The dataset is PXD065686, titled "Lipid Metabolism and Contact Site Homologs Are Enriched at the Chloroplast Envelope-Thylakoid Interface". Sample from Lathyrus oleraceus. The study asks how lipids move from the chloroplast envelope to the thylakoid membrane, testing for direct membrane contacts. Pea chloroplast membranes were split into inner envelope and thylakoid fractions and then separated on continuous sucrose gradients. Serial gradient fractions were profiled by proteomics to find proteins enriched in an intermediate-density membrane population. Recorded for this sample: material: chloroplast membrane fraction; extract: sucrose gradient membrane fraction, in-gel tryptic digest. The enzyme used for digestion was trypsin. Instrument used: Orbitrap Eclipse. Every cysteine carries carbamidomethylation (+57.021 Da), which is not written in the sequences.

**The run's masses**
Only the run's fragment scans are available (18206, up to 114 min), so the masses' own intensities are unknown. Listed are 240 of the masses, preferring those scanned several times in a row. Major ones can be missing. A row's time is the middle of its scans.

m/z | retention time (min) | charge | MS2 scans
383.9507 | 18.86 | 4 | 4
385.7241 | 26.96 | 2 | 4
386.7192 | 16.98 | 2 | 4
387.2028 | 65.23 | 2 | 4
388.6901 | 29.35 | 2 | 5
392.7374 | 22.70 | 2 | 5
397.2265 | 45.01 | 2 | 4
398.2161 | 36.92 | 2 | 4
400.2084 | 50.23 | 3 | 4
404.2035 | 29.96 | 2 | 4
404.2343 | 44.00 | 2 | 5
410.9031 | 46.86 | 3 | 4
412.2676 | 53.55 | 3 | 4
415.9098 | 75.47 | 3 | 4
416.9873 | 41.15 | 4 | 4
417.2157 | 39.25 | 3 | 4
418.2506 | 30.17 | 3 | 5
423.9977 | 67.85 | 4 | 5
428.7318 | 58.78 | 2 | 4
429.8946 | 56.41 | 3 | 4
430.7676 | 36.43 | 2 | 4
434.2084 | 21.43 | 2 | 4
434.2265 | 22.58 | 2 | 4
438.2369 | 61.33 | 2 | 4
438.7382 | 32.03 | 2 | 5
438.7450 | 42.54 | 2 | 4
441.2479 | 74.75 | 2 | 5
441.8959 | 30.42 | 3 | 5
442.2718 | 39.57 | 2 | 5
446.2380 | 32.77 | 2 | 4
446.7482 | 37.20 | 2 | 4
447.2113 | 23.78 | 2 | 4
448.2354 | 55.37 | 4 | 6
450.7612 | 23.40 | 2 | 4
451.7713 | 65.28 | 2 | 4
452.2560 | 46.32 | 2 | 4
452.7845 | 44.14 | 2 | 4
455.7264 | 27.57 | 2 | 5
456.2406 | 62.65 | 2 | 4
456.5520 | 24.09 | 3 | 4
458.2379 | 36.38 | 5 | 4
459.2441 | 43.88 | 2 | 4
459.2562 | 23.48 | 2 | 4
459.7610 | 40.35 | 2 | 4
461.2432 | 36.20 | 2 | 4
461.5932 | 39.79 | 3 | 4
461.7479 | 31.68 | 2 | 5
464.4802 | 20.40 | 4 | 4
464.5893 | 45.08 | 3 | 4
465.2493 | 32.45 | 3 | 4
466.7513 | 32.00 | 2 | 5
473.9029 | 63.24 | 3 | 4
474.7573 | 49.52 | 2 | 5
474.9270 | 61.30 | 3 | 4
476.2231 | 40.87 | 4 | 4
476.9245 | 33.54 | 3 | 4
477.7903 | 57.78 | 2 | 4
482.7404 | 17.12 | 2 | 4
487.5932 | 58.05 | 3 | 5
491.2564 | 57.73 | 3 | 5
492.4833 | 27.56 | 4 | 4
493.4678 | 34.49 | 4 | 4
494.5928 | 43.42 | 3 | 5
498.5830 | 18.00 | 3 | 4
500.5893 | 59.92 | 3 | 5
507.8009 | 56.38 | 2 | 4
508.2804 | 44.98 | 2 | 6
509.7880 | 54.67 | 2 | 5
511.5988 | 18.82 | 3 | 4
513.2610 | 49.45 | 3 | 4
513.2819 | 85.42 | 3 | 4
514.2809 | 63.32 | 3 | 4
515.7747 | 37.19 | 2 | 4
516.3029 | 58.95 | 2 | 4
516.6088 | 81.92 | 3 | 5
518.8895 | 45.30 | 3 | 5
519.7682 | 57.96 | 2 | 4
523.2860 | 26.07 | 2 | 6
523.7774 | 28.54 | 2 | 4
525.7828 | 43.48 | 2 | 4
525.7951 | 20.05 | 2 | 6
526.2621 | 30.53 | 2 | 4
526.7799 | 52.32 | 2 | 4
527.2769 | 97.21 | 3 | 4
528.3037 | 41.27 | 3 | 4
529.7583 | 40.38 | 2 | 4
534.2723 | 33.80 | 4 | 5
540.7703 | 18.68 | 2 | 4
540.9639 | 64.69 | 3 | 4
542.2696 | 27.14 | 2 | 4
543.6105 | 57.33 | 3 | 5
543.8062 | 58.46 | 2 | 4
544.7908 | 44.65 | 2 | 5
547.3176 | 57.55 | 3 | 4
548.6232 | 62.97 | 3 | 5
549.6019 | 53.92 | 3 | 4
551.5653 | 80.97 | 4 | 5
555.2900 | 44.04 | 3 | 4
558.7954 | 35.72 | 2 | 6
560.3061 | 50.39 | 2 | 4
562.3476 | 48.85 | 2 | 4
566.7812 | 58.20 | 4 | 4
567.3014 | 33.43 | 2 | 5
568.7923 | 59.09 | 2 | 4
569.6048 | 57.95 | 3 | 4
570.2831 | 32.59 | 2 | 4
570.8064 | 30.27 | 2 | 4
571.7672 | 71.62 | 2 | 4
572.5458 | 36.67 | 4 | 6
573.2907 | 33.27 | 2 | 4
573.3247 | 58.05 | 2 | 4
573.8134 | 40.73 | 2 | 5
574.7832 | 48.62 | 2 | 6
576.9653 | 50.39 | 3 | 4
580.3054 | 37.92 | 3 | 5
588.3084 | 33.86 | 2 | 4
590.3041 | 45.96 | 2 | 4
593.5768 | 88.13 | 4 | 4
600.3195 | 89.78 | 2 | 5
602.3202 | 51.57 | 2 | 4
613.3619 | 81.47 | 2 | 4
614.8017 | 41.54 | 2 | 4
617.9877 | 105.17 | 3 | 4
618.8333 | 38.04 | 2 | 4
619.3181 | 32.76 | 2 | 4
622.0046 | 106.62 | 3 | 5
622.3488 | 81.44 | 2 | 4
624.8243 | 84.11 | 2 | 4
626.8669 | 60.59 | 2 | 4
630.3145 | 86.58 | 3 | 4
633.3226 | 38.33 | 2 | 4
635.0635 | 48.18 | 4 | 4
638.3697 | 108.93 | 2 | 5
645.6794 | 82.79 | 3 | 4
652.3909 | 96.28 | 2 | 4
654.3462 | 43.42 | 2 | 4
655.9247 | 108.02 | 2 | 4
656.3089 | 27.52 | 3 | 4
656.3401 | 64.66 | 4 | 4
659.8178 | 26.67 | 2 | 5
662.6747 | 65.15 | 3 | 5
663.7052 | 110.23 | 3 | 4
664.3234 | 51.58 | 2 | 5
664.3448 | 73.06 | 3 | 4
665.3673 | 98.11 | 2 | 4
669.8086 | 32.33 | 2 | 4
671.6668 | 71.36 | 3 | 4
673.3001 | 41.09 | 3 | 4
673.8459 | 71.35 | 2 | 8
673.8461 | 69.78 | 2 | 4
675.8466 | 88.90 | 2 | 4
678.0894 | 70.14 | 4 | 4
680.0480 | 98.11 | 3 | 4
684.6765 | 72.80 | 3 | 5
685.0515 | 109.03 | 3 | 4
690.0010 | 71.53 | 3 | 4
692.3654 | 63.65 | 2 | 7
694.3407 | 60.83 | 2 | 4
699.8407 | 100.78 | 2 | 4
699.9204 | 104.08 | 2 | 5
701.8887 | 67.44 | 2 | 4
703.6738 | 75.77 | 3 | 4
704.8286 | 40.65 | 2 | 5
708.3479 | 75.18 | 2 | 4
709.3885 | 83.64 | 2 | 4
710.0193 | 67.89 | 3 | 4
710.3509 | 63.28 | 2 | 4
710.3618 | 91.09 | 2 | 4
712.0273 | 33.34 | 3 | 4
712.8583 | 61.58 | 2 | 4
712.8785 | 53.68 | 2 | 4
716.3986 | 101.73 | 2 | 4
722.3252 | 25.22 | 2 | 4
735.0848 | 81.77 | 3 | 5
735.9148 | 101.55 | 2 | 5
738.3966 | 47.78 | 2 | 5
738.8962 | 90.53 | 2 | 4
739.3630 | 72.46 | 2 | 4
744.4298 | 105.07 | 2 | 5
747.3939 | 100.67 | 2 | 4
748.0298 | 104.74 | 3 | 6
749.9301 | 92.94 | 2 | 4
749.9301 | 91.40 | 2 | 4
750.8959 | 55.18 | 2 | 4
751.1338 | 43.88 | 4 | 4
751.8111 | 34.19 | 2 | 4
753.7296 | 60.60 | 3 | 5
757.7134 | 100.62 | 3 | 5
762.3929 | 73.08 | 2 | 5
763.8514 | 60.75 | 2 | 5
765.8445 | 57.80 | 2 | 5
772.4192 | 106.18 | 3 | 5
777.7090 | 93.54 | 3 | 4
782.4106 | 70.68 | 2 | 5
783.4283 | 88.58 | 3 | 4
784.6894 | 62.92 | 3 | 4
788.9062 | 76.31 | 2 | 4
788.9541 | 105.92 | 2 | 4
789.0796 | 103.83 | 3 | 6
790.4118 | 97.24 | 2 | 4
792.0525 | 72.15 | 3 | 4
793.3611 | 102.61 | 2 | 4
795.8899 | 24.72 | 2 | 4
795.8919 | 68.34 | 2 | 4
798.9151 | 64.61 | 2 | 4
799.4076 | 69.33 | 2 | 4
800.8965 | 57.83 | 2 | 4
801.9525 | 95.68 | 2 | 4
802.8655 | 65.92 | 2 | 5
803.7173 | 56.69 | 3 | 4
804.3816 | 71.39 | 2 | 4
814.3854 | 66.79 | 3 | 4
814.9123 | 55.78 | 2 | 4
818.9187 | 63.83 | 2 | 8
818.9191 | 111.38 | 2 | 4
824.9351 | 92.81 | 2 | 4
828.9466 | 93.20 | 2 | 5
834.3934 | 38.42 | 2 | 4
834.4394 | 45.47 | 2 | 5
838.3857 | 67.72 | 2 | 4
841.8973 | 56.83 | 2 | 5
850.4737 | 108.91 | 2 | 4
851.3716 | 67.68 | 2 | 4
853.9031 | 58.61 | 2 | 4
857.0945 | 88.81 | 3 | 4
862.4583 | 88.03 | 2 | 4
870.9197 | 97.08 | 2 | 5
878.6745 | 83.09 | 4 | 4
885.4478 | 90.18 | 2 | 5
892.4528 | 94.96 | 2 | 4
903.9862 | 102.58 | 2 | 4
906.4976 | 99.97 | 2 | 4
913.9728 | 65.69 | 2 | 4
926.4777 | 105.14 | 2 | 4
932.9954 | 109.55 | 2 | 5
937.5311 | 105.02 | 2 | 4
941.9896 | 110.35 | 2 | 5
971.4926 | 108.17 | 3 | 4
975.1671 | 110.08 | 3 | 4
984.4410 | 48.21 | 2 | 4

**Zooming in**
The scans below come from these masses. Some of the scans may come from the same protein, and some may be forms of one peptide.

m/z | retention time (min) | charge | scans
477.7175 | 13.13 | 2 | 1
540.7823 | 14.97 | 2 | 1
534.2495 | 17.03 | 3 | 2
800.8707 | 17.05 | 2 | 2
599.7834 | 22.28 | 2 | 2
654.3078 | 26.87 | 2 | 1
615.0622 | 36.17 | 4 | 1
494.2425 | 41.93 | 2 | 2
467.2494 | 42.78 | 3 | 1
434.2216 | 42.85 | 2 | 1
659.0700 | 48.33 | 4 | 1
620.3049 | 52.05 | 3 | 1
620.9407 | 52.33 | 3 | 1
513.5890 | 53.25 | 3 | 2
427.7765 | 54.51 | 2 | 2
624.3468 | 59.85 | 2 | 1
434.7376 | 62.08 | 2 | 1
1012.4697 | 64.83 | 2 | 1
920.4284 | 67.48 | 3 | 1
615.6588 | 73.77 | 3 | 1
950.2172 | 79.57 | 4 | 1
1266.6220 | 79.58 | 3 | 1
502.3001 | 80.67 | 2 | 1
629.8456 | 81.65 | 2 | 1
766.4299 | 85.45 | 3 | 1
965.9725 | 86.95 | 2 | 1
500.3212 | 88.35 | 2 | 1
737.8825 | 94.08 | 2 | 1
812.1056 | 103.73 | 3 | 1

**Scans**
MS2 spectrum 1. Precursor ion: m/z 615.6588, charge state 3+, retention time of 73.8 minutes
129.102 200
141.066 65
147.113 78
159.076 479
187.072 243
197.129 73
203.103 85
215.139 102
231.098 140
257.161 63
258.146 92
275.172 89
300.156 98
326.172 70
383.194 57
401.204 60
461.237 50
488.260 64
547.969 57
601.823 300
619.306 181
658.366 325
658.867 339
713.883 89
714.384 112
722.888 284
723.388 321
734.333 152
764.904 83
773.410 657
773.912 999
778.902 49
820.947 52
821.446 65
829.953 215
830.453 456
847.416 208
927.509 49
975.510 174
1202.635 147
Explained peaks: 129.102 y1-H2O, 147.113 y1, 159.076 a2, 187.072 b2, 197.129 int(LT-H2O), 203.103 int(TE-CO), 215.139 int(LT), 231.098 int(TE), 257.161 y2-H2O, 258.146 y2-NH3, 275.172 y2, 300.156 b3, 383.194 b4-H2O, 401.204 b4, 461.237 y4, 488.260 y9++, 601.823 y12++, 619.306 y6, 658.366 y13++, 658.867 y13++ M+1, 713.883 y14-H2O++, 714.384 y14-H2O++ M+1, 722.888 y14++, 723.388 y14++ M+1, 734.333 y7, 764.904 y15-NH3++, 773.410 y15++, 773.912 y15++ M+1, 820.947 y16-H2O++, 821.446 y16-NH3++, 829.953 y16++, 847.416 y8, 975.510 y9, 1202.635 y12
Candidate peptides:
1) DALTEIGGIKLDGTGEQK (confidence 99%)

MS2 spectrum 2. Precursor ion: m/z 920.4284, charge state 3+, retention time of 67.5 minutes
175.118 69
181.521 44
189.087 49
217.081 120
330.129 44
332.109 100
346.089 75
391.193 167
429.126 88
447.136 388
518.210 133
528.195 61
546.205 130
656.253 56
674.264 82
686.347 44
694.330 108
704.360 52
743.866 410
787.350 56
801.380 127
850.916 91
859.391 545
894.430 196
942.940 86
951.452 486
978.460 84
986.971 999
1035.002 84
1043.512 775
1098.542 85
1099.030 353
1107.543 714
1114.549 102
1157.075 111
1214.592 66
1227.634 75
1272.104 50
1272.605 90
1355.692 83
Explained peaks: 175.118 y1, 189.087 a2, 217.081 b2, 330.129 int(DDV), 332.109 b3, 346.089 int(DDD), 391.193 y3, 429.126 b4-H2O, 447.136 b4, 518.210 a5, 528.195 b5-H2O, 546.205 b5, 656.253 b6-H2O, 674.264 b6, 694.330 y12++, 743.866 y13++, 787.350 b7, 801.380 y14++, 850.916 y15++, 859.391 y7, 894.430 y16++, 942.940 y17-NH3++, 951.452 y17++, 978.460 y18-NH3++, 986.971 y18++, 1035.002 y19-NH3++, 1043.512 y19++, 1098.542 y20-H2O++, 1099.030 y20-NH3++, 1107.543 y20++, 1157.075 y21++, 1214.592 y22++, 1272.104 y23++, 1272.605 y23++ M+1
Candidate peptides:
1) TDDDVQLANSVDVGSLRDPQQDSER (confidence 99%)

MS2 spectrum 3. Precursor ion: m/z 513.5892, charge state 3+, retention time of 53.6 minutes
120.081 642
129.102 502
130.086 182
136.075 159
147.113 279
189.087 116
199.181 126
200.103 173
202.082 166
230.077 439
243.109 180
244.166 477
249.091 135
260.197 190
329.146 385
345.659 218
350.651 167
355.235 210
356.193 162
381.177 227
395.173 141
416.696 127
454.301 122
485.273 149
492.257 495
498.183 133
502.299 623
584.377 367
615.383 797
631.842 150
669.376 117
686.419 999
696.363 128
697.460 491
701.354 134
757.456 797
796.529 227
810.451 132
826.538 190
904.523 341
Explained peaks: nothing assigned
Candidate peptides: none found

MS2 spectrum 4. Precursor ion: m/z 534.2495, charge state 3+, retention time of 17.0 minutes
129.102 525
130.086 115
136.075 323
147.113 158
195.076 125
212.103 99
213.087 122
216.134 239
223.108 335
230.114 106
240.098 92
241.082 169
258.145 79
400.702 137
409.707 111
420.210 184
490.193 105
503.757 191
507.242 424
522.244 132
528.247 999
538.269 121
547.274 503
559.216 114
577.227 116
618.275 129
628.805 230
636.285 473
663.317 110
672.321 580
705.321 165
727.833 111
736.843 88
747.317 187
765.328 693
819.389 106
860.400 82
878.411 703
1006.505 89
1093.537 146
Explained peaks: 129.102 y1-H2O, 130.086 y1-NH3, 136.075 immonium Y, 147.113 y1, 216.134 int(SK), 230.114 a2, 240.098 b2-H2O, 241.082 b2-NH3, 258.145 y2-H2O, 409.707 b7-H2O++, 420.210 y4, 490.193 b4-H2O, 503.757 y9++, 507.242 y5, 528.247 prec-H2O+++, 538.269 y10-H2O++, 547.274 y10++, 577.227 b5-H2O, 618.275 y6-H2O, 628.805 y11++, 636.285 y6, 663.317 y12-H2O++, 672.321 y12++, 705.321 b6-H2O, 727.833 y13-H2O++, 736.843 y13++, 747.317 y7-H2O, 765.328 y7, 819.389 b7-NH3, 860.400 y8-H2O, 878.411 y8, 1006.505 y9, 1093.537 y10
Candidate peptides:
1) QESYSKLEESGSEK (confidence 99%)

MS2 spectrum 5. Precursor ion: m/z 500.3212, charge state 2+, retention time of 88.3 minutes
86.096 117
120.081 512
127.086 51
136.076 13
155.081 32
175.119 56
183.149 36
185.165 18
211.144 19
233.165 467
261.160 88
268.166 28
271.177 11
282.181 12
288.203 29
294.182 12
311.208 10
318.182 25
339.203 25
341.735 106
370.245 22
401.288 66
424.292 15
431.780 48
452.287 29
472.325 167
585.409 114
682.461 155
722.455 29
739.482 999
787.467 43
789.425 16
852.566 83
Explained peaks: 86.096 immonium L/I, 120.081 immonium F, 127.086 int(GP-CO), 155.081 int(GP), 175.119 y1, 183.149 int(PL-CO), 211.144 int(PL), 233.165 a2, 261.160 b2, 268.166 int(LGP), 271.177 y2-NH3, 282.181 int(PLA), 288.203 y2, 318.182 b3, 339.203 int(GPLA), 341.735 y6++, 370.245 y7++, 401.288 y3, 472.325 y4, 585.409 y5, 682.461 y6, 722.455 y7-NH3, 739.482 y7, 852.566 y8
Candidate peptides:
1) FLGPLAIIR (confidence 99%)

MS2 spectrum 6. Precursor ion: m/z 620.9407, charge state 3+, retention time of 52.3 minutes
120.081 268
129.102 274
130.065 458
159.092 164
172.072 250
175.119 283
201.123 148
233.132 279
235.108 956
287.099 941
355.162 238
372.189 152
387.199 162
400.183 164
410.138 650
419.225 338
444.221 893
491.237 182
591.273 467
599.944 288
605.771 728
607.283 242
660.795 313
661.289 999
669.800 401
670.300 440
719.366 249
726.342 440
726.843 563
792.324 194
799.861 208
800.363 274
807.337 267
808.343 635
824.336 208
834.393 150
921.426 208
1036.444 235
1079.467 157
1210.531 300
Explained peaks: 120.081 immonium F, 129.102 y1-H2O, 235.108 a2, 410.138 b3, 419.225 y5, 491.237 y10++, 591.273 y7, 605.771 y13++, 660.795 y14-H2O++, 661.289 y14-NH3++, 669.800 y14++, 670.300 y14++ M+1, 719.366 y8, 726.342 y15++, 726.843 y15++ M+1, 792.324 b15-NH3++, 799.861 y16++, 800.363 y16++ M+1, 834.393 y9, 1079.467 y11-NH3, 1210.531 y13
Candidate peptides:
1) DFM[Oxidation]IQGGDFDKGN[Deamidated]GTGGK (confidence 95%)

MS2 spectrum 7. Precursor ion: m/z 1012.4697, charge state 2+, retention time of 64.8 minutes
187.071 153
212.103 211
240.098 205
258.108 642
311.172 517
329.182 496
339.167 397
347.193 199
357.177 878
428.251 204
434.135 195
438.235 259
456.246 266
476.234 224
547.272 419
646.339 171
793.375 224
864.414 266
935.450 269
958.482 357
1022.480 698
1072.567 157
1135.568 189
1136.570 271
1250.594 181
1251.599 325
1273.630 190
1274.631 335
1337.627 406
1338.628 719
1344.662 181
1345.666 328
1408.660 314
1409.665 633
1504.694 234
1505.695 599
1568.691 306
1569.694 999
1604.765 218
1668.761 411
Explained peaks: 187.071 b2, 240.098 b3-H2O, 258.108 b3, 329.182 y3-H2O, 339.167 b4-H2O, 347.193 y3, 357.177 b4, 428.251 a5, 434.135 int(CASD), 438.235 b5-H2O, 456.246 b5, 476.234 y4, 547.272 y5, 646.339 y6, 793.375 y7, 864.414 y8, 935.450 y9, 958.482 y10-CH4SO, 1022.480 y10, 1135.568 y11, 1250.594 y12, 1273.630 y13-CH4SO, 1337.627 y13, 1344.662 y14-CH4SO, 1408.660 y14, 1504.694 y15-CH4SO, 1568.691 y15
Candidate peptides:
1) EGAVVCASDISAAM[Oxidation]VAEAEK (confidence 99%)

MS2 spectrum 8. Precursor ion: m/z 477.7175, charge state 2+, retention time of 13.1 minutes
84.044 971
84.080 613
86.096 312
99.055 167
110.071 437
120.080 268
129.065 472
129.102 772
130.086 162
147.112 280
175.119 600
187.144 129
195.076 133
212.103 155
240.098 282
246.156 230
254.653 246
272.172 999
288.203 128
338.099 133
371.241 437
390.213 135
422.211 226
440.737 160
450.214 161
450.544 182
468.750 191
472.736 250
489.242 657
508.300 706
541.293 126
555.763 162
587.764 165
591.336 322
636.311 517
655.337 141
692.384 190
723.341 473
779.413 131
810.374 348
Explained peaks: 84.044 immonium E-H2O, 120.080 immonium F, 175.119 y1, 246.156 y2, 489.242 y4, 636.311 y5, 723.341 y6, 810.374 y7
Candidate peptides:
1) GSSSFNEAR (confidence 99%)

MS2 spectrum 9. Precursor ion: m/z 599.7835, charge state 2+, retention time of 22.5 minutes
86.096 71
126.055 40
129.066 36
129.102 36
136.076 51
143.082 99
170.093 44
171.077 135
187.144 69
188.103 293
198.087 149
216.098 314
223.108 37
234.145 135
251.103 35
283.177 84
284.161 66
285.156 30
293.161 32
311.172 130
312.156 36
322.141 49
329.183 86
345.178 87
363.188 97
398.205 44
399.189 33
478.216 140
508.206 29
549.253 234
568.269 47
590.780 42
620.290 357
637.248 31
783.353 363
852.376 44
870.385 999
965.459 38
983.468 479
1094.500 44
Explained peaks: 86.096 immonium L/I, 129.102 y1-H2O, 136.076 immonium Y, 143.082 int(AA), 188.103 a2, 198.087 b2-H2O, 216.098 b2, 223.108 int(SY-CO), 234.145 y2, 251.103 int(SY), 311.172 b3-H2O, 312.156 b3-NH3, 322.141 int(SYA), 329.183 b3, 345.178 y3-H2O, 363.188 y3, 398.205 b4-H2O, 399.189 b4-NH3, 478.216 y4, 549.253 y5, 590.780 prec-H2O++, 620.290 y6, 783.353 y7, 852.376 y8-H2O, 870.385 y8, 965.459 y9-H2O, 983.468 y9
Candidate peptides:
1) NTLSYAADESK (confidence 99%)

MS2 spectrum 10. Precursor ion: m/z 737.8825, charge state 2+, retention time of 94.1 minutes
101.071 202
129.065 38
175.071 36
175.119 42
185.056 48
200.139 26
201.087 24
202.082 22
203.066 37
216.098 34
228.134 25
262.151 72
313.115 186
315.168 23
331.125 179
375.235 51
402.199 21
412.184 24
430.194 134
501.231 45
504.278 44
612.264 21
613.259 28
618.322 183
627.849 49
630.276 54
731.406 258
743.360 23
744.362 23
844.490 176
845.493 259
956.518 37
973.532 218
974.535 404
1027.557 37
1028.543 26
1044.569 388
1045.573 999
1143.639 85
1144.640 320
Explained peaks: 101.071 immonium Q, 175.071 a2, 175.119 y1, 185.056 b2-H2O, 200.139 int(QV-CO), 201.087 int(AE), 203.066 b2, 216.098 int(SQ), 228.134 int(QV), 262.151 y2, 313.115 b3-H2O, 315.168 int(SQV), 331.125 b3, 375.235 y3, 402.199 a4, 412.184 b4-H2O, 430.194 b4, 501.231 b5, 504.278 y4, 612.264 b6-H2O, 618.322 y5, 630.276 b6, 731.406 y6, 743.360 b7, 744.362 b7 M+1, 844.490 y7, 845.493 y7 M+1, 973.532 y8, 974.535 y8 M+1, 1044.569 y9, 1045.573 y9 M+1, 1143.639 y10, 1144.640 y10 M+1
Candidate peptides:
1) DSQVAEILNEISR with an M+1 precursor (confidence 90%)

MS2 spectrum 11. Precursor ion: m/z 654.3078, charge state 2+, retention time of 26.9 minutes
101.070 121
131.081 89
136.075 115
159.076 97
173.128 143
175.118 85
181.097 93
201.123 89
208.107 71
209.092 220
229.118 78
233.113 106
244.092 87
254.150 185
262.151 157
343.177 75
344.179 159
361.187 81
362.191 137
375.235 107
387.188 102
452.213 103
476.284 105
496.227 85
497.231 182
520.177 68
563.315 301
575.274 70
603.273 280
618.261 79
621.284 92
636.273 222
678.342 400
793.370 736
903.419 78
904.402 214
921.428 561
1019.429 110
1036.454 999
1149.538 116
Explained peaks: 101.070 immonium Q, 131.081 a2, 159.076 b2, 173.128 int(SL-CO), 175.118 y1, 201.123 int(SL), 229.118 int(LD), 244.092 int(DQ), 254.150 b3-H2O, 262.151 y2, 375.235 y3, 387.188 b4, 452.213 y8-H2O++, 476.284 y4, 497.231 b5-H2O, 563.315 y5, 575.274 y10++, 678.342 y6, 793.370 y7, 903.419 y8-H2O, 904.402 y8-NH3, 921.428 y8, 1019.429 y9-NH3, 1036.454 y9, 1149.538 y10
Candidate peptides:
1) ASLDQDDSTLSR (confidence 99%)

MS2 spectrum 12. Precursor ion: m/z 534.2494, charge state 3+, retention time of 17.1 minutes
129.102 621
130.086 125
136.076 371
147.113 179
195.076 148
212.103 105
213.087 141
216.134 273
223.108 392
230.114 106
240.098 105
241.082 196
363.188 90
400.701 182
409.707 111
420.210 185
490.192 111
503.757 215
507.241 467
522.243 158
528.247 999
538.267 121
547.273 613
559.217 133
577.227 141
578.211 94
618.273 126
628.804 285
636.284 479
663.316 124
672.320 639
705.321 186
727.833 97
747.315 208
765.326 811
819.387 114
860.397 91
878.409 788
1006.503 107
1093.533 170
The same precursor as scan 4 and at about the same time. Shared peaks include that scan's y7, y8, y9, y9++, y10, y10++, y11++ and y12++.
Explained peaks: 129.102 y1-H2O, 130.086 y1-NH3, 136.076 immonium Y, 147.113 y1, 216.134 int(SK), 230.114 a2, 240.098 b2-H2O, 241.082 b2-NH3, 363.188 y3, 409.707 b7-H2O++, 420.210 y4, 490.192 b4-H2O, 503.757 y9++, 507.241 y5, 528.247 prec-H2O+++, 538.267 y10-H2O++, 547.273 y10++, 577.227 b5-H2O, 578.211 b5-NH3, 618.273 y6-H2O, 628.804 y11++, 636.284 y6, 663.316 y12-H2O++, 672.320 y12++, 705.321 b6-H2O, 727.833 y13-H2O++, 747.315 y7-H2O, 765.326 y7, 819.387 b7-NH3, 860.397 y8-H2O, 878.409 y8, 1006.503 y9, 1093.533 y10
Candidate peptides:
1) QESYSKLEESGSEK (confidence 99%)

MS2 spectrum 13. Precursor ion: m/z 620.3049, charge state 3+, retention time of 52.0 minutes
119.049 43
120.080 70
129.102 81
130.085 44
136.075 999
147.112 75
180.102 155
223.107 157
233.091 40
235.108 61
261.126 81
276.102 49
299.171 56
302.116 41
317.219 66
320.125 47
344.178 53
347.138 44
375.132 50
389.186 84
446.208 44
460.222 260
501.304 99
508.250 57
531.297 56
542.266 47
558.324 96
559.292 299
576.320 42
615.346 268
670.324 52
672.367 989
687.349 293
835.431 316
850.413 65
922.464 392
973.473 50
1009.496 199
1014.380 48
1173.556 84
Explained peaks: 129.102 y1-H2O, 130.085 y1-NH3, 136.075 immonium Y, 147.112 y1, 261.126 b2, 276.102 int(M[Oxidation]Q), 299.171 y7-H2O++, 317.219 y3, 347.138 int(M[Oxidation]QA), 389.186 b3, 446.208 int(M[Oxidation]QAV), 460.222 b4, 501.304 y5, 531.297 a5, 542.266 b5-NH3, 558.324 y6, 559.292 b5, 615.346 y7, 670.324 b6-NH3, 672.367 y8, 687.349 b6, 835.431 y9, 850.413 b7, 922.464 y10, 1009.496 y11
Candidate peptides:
1) LM[Oxidation]QAVQYSSYGGGPSGLK (confidence 99%)

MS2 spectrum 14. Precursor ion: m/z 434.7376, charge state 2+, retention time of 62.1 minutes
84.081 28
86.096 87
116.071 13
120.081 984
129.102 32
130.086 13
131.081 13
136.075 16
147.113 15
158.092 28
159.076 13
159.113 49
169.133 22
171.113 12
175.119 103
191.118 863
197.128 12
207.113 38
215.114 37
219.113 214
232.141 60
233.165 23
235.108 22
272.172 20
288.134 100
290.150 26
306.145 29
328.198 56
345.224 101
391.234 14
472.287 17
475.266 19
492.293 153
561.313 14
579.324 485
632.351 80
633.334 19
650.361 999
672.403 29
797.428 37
Explained peaks: 86.096 immonium L/I, 120.081 immonium F, 131.081 int(AS-CO), 158.092 y1-NH3, 159.076 int(AS), 171.113 int(LG), 175.119 y1, 191.118 a2, 207.113 int(SF-CO), 215.114 y2-NH3, 219.113 b2, 232.141 y2, 235.108 int(SF), 288.134 int(FAS-H2O), 290.150 b3, 306.145 int(FAS), 328.198 y3-NH3, 345.224 y3, 475.266 y4-NH3, 492.293 y4, 561.313 y5-H2O, 579.324 y5, 632.351 y6-H2O, 633.334 y6-NH3, 650.361 y6, 797.428 y7
Candidate peptides:
1) AFASFLGR (confidence 99%)

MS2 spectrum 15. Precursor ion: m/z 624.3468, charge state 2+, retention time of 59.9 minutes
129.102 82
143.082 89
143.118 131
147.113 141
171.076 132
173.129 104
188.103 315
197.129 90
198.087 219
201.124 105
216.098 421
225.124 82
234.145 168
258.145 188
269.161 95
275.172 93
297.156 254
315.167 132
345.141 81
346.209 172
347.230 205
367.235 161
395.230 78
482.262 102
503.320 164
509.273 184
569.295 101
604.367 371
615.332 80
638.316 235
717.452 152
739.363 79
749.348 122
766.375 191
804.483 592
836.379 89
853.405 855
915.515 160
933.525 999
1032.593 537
Explained peaks: 129.102 y1-H2O, 147.113 y1, 173.129 int(TV-CO), 188.103 a2, 198.087 b2-H2O, 201.124 int(TV), 216.098 b2, 234.145 y2, 258.145 int(TGV), 297.156 b3-H2O, 315.167 b3, 347.230 y3, 503.320 y5, 604.367 y6, 717.452 y7, 804.483 y8, 915.515 y9-H2O, 933.525 y9, 1032.593 y10
Candidate peptides:
1) NTVESITGVISK (confidence 99%)

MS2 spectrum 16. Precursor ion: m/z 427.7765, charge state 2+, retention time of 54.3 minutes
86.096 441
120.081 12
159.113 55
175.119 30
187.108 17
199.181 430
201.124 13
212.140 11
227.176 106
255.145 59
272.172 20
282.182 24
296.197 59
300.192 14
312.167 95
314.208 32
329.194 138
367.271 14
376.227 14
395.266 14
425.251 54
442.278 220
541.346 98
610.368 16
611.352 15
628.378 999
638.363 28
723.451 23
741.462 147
Explained peaks: 86.096 immonium L/I, 159.113 int(SV-CO), 175.119 y1, 187.108 int(SV), 199.181 a2, 201.124 int(LS), 227.176 b2, 255.145 y2-NH3, 272.172 y2, 282.182 int(LSV-H2O), 296.197 b3-H2O, 300.192 int(LSV), 312.167 y3-NH3, 314.208 b3, 329.194 y3, 395.266 b4-H2O, 425.251 y4-NH3, 442.278 y4, 541.346 y5, 610.368 y6-H2O, 611.352 y6-NH3, 628.378 y6, 723.451 y7-H2O, 741.462 y7
Candidate peptides:
1) LLSVLGPR (confidence 99%)

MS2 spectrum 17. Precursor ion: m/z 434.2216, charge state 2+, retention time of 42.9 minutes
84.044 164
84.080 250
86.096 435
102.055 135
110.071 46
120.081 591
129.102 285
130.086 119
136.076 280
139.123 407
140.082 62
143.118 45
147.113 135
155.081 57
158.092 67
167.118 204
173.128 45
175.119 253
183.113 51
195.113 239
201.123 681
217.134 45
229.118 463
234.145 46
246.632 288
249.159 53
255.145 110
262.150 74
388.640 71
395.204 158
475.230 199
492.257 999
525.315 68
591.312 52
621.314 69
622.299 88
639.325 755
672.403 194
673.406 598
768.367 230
Explained peaks: 84.044 immonium E-H2O, 102.055 immonium E, 120.081 immonium F, 136.076 immonium Y, 155.081 int(PG), 158.092 y1-NH3, 175.119 y1, 201.123 a2, 229.118 b2, 246.632 y4++, 395.204 y3, 475.230 y4-NH3, 492.257 y4, 622.299 y5-NH3, 639.325 y5, 768.367 y6
Candidate peptides:
1) VEFPGYR (confidence 99%)

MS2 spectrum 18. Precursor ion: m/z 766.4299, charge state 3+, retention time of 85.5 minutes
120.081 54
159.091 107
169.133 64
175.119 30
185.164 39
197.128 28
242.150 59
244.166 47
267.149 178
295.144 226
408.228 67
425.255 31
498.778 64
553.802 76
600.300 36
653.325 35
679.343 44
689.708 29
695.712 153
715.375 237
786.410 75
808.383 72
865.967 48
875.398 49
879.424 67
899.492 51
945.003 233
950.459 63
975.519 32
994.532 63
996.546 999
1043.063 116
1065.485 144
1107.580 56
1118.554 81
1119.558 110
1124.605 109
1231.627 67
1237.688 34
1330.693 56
Explained peaks: 169.133 int(PV-CO), 175.119 y1, 185.164 a2, 197.128 int(PV), 695.712 y21+++, 865.967 y17++, 945.003 y19++, 994.532 y20++, 1043.063 y21++, 1231.627 y12, 1330.693 y13
Candidate peptides:
1) VLPVGTSLTVVGEAAKDDVGTIR (confidence 90%)
Looks chimeric with: GEICDINGNCVDAAEDELFR, charge 3, m/z 766.33; its peaks: 679.343 y5, 808.383 y6, 879.424 y7, 950.459 y8, 1065.485 y9

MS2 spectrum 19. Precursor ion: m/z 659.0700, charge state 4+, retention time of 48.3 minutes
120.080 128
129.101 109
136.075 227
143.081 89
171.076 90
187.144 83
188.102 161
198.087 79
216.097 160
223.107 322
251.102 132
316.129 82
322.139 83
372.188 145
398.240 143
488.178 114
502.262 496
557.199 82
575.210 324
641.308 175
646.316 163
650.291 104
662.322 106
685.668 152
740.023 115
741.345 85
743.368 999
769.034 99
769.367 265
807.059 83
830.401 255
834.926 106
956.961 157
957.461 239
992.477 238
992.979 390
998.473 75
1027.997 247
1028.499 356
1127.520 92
Explained peaks: 129.101 y1-H2O, 136.075 immonium Y, 188.102 a2, 198.087 b2-H2O, 216.097 b2, 322.139 int(SYA), 685.668 y18+++, 740.023 y19+++, 741.345 y6, 769.034 y20+++, 769.367 y20+++ M+1, 834.926 y14++, 956.961 y16++, 957.461 y16++ M+1, 992.477 y17++, 992.979 y17++ M+1, 998.473 y8, 1027.997 y18++, 1028.499 y18++ M+1, 1127.520 y9
Candidate peptides:
1) NTLSYAADESKLNVEEKQESYSK (confidence 90%)

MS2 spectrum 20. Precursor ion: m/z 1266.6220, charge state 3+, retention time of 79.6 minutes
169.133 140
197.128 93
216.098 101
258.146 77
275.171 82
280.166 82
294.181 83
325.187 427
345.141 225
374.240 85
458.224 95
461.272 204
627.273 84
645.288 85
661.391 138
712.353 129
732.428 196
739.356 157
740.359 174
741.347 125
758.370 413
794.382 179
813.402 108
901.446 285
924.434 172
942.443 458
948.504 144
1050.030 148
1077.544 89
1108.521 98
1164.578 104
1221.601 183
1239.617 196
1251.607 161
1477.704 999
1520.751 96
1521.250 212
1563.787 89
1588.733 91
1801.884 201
Explained peaks: 169.133 int(PV-CO), 197.128 int(PV), 216.098 b2, 258.146 y2-NH3, 275.171 y2, 294.181 int(PPV), 325.187 int(PVQ), 345.141 b3, 374.240 y3, 458.224 b4, 461.272 y4, 661.391 y6, 732.428 y7, 739.356 y14++, 740.359 b7-H2O, 741.347 b7-NH3, 758.370 b7, 794.382 y15-H2O++, 901.446 y17++, 948.504 y9, 1050.030 y20++, 1077.544 y10, 1164.578 y11, 1239.617 b12, 1251.607 y12, 1477.704 y14, 1520.751 y29++, 1521.250 y29++ M+1, 1588.733 y15-NH3, 1801.884 y17
Candidate peptides:
1) SQEITQAPPVSTTETEPSLPVQPESSETDASLSVQK (confidence 90%)

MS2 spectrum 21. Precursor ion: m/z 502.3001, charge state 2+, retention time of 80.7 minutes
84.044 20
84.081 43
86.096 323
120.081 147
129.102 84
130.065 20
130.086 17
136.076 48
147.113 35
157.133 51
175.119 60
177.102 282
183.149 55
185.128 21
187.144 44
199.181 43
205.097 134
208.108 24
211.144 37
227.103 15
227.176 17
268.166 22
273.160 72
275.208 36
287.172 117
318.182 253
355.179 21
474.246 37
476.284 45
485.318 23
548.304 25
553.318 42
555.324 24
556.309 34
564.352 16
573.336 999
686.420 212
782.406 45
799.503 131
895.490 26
Explained peaks: 86.096 immonium L/I, 120.081 immonium F, 175.119 y1, 177.102 a2, 183.149 int(LP-CO), 199.181 int(LL-CO), 205.097 b2, 211.144 int(LP), 227.176 int(LL), 287.172 y5++, 318.182 b3, 476.284 y4, 555.324 y5-H2O, 556.309 y5-NH3, 573.336 y5, 686.420 y6, 799.503 y7
Candidate peptides:
1) GFLLPSLTR (confidence 99%)

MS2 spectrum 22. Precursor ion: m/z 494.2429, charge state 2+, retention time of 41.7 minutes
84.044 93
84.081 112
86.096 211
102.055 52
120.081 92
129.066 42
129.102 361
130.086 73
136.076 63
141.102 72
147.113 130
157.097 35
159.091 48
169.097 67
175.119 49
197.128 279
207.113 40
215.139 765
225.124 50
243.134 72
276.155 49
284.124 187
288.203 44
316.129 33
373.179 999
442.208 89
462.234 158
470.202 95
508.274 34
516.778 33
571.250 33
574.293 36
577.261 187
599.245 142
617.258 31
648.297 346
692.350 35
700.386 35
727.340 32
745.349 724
Explained peaks: 84.044 immonium E-H2O, 84.081 immonium K-NH3, 86.096 immonium L/I, 102.055 a1, 129.102 y1-H2O, 130.086 y1-NH3, 141.102 int(PA-CO), 147.113 y1, 159.091 immonium W, 169.097 int(PA), 215.139 a2, 225.124 b2-H2O, 243.134 b2, 276.155 y2, 284.124 int(PAD), 316.129 int(WE), 373.179 y6++, 462.234 y3, 470.202 int(PADW), 577.261 y4, 599.245 int(PADWE), 648.297 y5, 727.340 y6-H2O, 745.349 y6
Candidate peptides:
1) ELPADWEK (confidence 99%)

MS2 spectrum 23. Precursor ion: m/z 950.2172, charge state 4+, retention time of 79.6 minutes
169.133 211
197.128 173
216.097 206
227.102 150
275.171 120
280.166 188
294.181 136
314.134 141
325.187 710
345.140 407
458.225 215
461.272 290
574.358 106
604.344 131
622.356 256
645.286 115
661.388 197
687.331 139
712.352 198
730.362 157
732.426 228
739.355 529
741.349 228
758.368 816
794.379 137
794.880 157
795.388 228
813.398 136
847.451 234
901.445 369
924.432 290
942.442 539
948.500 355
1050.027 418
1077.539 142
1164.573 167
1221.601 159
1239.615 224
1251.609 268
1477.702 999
The same neutral mass as scan 20, at another charge and at about the same time. Recurring here: scan 20's y9, y10, y11, y12, y14, y14++, y17++ and y20++.
Explained peaks: 169.133 int(PV-CO), 197.128 int(PV), 216.097 b2, 227.102 int(EP), 275.171 y2, 294.181 int(PPV), 314.134 int(EPS), 325.187 int(PVQ), 345.140 b3, 458.225 b4, 461.272 y4, 574.358 y5, 622.356 int(PSLPVQ), 661.388 y6, 687.331 b6, 732.426 y7, 739.355 y14++, 741.349 b7-NH3, 758.368 b7, 794.379 y15-H2O++, 794.880 y15-H2O++ M+1, 795.388 y15-H2O++ M+2, 847.451 y8, 901.445 y17++, 948.500 y9, 1050.027 y20++, 1077.539 y10, 1164.573 y11, 1221.601 b12-H2O, 1239.615 b12, 1251.609 y12, 1477.702 y14
Candidate peptides:
1) SQEITQAPPVSTTETEPSLPVQPESSETDASLSVQK (confidence 99%)

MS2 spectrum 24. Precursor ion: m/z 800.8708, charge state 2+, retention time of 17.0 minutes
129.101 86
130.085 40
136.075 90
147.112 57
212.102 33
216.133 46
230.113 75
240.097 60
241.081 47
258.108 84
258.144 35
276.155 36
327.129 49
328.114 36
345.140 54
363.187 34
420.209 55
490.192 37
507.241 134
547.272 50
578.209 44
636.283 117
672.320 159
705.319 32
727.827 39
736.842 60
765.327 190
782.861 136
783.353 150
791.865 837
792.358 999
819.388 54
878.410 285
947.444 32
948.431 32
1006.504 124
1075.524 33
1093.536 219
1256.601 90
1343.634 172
The same neutral mass as scan 4, at another charge and at about the same time. Recurring here: scan 4's y6, y7, y8, y9, y10, y10++, y12++ and y13++.
Explained peaks: 129.101 y1-H2O, 130.085 y1-NH3, 136.075 immonium Y, 147.112 y1, 216.133 int(SK), 230.113 a2, 240.097 b2-H2O, 241.081 b2-NH3, 258.108 b2, 258.144 y2-H2O, 276.155 y2, 327.129 b3-H2O, 328.114 b3-NH3, 345.140 b3, 363.187 y3, 420.209 y4, 490.192 b4-H2O, 507.241 y5, 547.272 y10++, 578.209 b5-NH3, 636.283 y6, 672.320 y12++, 705.319 b6-H2O, 736.842 y13++, 765.327 y7, 791.865 prec-H2O++, 792.358 prec-NH3++, 819.388 b7-NH3, 878.410 y8, 947.444 b8-H2O, 948.431 b8-NH3, 1006.504 y9, 1075.524 y10-H2O, 1093.536 y10, 1256.601 y11, 1343.634 y12
Candidate peptides:
1) QESYSKLEESGSEK (confidence 99%)

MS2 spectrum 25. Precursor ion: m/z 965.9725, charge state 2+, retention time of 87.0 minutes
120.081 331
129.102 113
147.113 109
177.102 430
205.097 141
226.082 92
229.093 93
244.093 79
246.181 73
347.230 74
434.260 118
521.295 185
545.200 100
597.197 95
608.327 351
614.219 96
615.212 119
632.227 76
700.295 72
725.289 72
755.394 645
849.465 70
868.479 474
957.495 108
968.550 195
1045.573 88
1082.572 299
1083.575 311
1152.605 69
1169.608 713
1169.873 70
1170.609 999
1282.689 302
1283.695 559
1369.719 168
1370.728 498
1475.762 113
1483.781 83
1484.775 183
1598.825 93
Explained peaks: 120.081 immonium F, 129.102 y1-H2O, 147.113 y1, 177.102 a2, 205.097 b2, 226.082 int(EN-H2O), 229.093 int(NN), 244.093 int(EN), 246.181 y2, 347.230 y3, 434.260 y4, 521.295 y5, 545.200 b5-NH3, 608.327 y6, 632.227 b6-NH3, 755.394 y7, 868.479 y8, 1082.572 y10, 1083.575 y10 M+1, 1169.608 y11, 1170.609 y11 M+1, 1282.689 y12, 1369.719 y13, 1483.781 y14
Candidate peptides:
1) GFENNSLSDVIFSSSTVK (confidence 99%)

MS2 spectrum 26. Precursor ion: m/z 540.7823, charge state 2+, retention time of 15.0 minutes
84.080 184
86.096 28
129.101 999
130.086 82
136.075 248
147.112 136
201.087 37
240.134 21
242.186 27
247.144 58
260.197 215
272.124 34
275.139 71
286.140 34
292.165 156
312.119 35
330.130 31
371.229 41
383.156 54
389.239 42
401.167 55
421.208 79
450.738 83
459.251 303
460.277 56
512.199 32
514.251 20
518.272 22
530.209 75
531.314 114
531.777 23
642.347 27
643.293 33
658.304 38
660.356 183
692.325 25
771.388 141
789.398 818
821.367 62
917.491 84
Explained peaks: 84.080 immonium K-NH3, 86.096 immonium L/I, 129.101 y1-H2O, 130.086 y1-NH3, 136.075 immonium Y, 147.112 y1, 201.087 int(EA), 242.186 y2-H2O, 260.197 y2, 272.124 int(EAA), 275.139 b2-NH3, 292.165 b2, 312.119 int(EEA-H2O), 330.130 int(EEA), 371.229 y3-H2O, 389.239 y3, 401.167 int(EEAA), 421.208 b3, 450.738 y8-NH3++, 459.251 y8++, 460.277 y4, 531.314 y5, 531.777 prec-H2O++, 642.347 y6-H2O, 660.356 y6, 692.325 b6, 771.388 y7-H2O, 789.398 y7, 821.367 b7, 917.491 y8
Candidate peptides:
1) YKEEAAELK (confidence 99%)

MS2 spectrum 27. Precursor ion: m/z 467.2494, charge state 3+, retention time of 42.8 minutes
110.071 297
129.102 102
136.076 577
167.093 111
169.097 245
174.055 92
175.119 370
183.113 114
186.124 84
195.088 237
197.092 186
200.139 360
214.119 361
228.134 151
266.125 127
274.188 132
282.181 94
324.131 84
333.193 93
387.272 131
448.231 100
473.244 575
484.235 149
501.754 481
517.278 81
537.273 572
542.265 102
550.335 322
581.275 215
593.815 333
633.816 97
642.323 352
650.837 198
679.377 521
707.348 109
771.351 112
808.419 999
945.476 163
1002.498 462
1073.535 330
Explained peaks: 110.071 immonium H, 136.076 immonium Y, 167.093 int(GH-CO), 175.119 y1, 186.124 a2, 195.088 int(GH), 197.092 b2-NH3, 200.139 int(NL-CO), 214.119 b2, 228.134 int(NL), 266.125 int(AGH), 274.188 y2, 324.131 int(GHE), 387.272 y3, 473.244 y7++, 501.754 y8++, 537.273 y9++, 550.335 y4, 593.815 y10++, 642.323 y11-NH3++, 650.837 y11++, 679.377 y5, 808.419 y6, 945.476 y7, 1002.498 y8, 1073.535 y9
Candidate peptides:
1) VNLAGHEEYIVR (confidence 99%)

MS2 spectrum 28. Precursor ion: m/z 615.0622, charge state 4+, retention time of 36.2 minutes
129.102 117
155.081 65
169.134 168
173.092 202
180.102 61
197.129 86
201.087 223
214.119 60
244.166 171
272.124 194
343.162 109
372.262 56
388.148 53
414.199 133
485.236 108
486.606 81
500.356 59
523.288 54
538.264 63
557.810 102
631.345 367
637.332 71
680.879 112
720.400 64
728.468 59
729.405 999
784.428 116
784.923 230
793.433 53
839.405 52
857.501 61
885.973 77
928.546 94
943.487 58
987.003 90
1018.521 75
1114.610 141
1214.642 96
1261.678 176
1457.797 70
Explained peaks: 129.102 y1-H2O, 169.134 int(PV-CO), 173.092 a2, 197.129 int(PV), 201.087 b2, 214.119 int(AAA), 244.166 y2, 272.124 b3, 343.162 b4, 372.262 y3, 388.148 int(SDGQ), 414.199 b5, 485.236 b6, 486.606 y13+++, 500.356 y4, 557.810 y10++, 631.345 y11++, 680.879 y12++, 720.400 y13-H2O++, 728.468 y6, 729.405 y13++, 784.428 y14-H2O++, 784.923 y14-NH3++, 793.433 y14++, 885.973 y16++, 928.546 y8, 943.487 y17++, 987.003 y18++, 1114.610 y10, 1261.678 y11, 1457.797 y13
Candidate peptides:
1) AEAAAASDGQQPVFGEAEVEKKPK (confidence 99%)

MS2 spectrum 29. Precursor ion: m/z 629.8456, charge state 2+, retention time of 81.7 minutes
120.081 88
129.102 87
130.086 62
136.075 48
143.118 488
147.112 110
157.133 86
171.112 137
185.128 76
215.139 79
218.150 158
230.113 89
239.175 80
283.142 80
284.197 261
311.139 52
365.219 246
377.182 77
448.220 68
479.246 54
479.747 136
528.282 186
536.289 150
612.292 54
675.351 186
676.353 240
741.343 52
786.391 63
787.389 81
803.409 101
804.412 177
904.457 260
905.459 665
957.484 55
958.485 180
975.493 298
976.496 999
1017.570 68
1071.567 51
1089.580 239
Explained peaks: 120.081 immonium F, 129.102 y1-H2O, 130.086 y1-NH3, 136.075 immonium Y, 143.118 a2, 147.112 y1, 157.133 int(IA-CO), 171.112 b2, 185.128 int(IA), 218.150 y2, 230.113 int(TQ), 283.142 int(FY-CO), 284.197 b3, 311.139 int(FY), 365.219 y3, 377.182 int(TQF), 448.220 int(ATQF), 479.246 y8-H2O++, 528.282 y4, 675.351 y5, 803.409 y6, 904.457 y7, 957.484 y8-H2O, 975.493 y8
Candidate peptides:
1) GLIATQFYFAK (confidence 99%)

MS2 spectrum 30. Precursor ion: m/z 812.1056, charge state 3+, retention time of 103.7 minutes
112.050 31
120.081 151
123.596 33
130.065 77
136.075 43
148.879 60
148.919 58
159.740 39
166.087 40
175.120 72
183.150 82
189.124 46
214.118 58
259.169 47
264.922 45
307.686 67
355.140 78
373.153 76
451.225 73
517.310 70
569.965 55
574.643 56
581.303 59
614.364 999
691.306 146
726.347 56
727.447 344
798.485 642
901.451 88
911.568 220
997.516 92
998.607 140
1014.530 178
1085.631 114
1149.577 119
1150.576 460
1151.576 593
Explained peaks: 120.081 immonium F, 175.120 y1, 214.118 b2, 307.686 y6++, 517.310 y5, 614.364 y6, 691.306 b7, 727.447 y7, 798.485 y8, 901.451 b9, 911.568 y9, 998.607 y10, 1014.530 b10, 1085.631 y11
Candidate peptides:
1) VNSSGVM[Oxidation]PIIFSTSSLALPGTLAR (confidence 99%)

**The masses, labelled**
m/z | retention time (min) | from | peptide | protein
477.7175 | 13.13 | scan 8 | GSSSFNEAR | PGAAIR
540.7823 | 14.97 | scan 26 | YKEEAAELK | transketolase (A0A9D4WI64)
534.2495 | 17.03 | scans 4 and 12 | QESYSKLEESGSEK | FAX1
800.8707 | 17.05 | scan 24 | QESYSKLEESGSEK | FAX1
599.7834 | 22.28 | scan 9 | NTLSYAADESK | FAX1
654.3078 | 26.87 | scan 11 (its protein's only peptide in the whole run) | ASLDQDDSTLSR | ER membrane protein complex subunit 4 (A0A9D5A1A3) (rests on one peptide)
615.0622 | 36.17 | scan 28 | AEAAAASDGQQPVFGEAEVEKKPK | ADP,ATP carrier protein (A0A9D4W1I7)
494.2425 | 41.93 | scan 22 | ELPADWEK | transketolase (A0A9D4WI64)
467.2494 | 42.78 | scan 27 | VNLAGHEEYIVR | PGAAIR
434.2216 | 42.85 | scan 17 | VEFPGYR | DNA topoisomerase (A0A9D5A3F8)
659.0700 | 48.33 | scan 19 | NTLSYAADESKLNVEEKQESYSK | FAX1
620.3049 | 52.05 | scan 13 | LM[Oxidation]QAVQYSSYGGGPSGLK | Enoyl reductase (ER) domain-containing protein (A0A9D5A093)
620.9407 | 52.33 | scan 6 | DFM[Oxidation]IQGGDFDKGN[Deamidated]GTGGK | Peptidyl-prolyl cis-trans isomerase (A0A9D5ABT5)
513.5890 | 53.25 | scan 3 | not assigned | -
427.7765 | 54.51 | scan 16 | LLSVLGPR | ADP,ATP carrier protein (A0A9D4W1I7)
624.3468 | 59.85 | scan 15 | NTVESITGVISK | PGAAIR
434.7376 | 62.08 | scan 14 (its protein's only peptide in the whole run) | AFASFLGR | HR-like lesion-inducer (A0A9D4XSC9) (rests on one peptide)
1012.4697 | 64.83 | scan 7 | EGAVVCASDISAAM[Oxidation]VAEAEK | Magnesium-protoporphyrin IX methyltransferase C-terminal domain-containing protein (A0A9D4VH96)
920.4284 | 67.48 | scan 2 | TDDDVQLANSVDVGSLRDPQQDSER | quinol--cytochrome-c reductase (A0A9D4XW23)
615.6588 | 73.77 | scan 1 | DALTEIGGIKLDGTGEQK | Enoyl reductase (ER) domain-containing protein (A0A9D5A093)
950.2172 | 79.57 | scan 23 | SQEITQAPPVSTTETEPSLPVQPESSETDASLSVQK | Uncharacterized protein (A0A9D4WYN2)
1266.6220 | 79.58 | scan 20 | SQEITQAPPVSTTETEPSLPVQPESSETDASLSVQK | Uncharacterized protein (A0A9D4WYN2)
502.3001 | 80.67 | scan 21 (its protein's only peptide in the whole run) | GFLLPSLTR | CAAX prenyl protease 2/Lysostaphin resistance protein A-like domain-containing protein (A0A9D4WEY8) (rests on one peptide)
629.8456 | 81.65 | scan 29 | GLIATQFYFAK | Magnesium-protoporphyrin IX methyltransferase C-terminal domain-containing protein (A0A9D4VH96)
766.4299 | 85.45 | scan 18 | VLPVGTSLTVVGEAAKDDVGTIR | RING-type E3 ubiquitin transferase (A0A9D4WAR0)
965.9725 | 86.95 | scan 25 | GFENNSLSDVIFSSSTVK | Lycopene beta-cyclase (A0A9D4XF07)
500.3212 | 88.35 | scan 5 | FLGPLAIIR | ADP,ATP carrier protein (A0A9D4W1I7)
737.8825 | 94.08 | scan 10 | DSQVAEILNEISR with an M+1 precursor | Armadillo-like repeats domain-containing protein (A0A9D4W7Y8)
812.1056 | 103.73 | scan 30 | VNSSGVM[Oxidation]PIIFSTSSLALPGTLAR | SECY

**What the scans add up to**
- Scans 1 and 13: 2 peptides of Enoyl reductase (ER) domain-containing protein (KIW84_074707, A0A9D5A093). These scans cover residues 5-22 and 141-158 of its 330 residues.
- Scans 4, 9, 12, 19 and 24: 3 peptides of Plastid inner envelope membrane protein (FAX1, A0A0B4R6Z8). These scans cover residues 57-87 of its 232 residues.
- Scans 5, 16 and 28: 3 peptides of ADP,ATP carrier protein (KIW84_077087, A0A9D4W1I7). These scans cover residues 75-98 and 212-228 of its 619 residues.
- Scans 7 and 29: 2 peptides of Magnesium-protoporphyrin IX methyltransferase C-terminal domain-containing protein (KIW84_071032, A0A9D4VH96). These scans cover residues 172-191 and 302-312 of its 319 residues.
- Scans 8, 15 and 27: 3 peptides of Ketol-acid reductoisomerase, chloroplastic (PGAAIR, O82043). These scans cover residues 82-93, 148-156 and 335-346 of its 581 residues.
- Scans 22 and 26: 2 peptides of transketolase (KIW84_066448, A0A9D4WI64). These scans cover residues 393-401 and 407-414 of its 739 residues.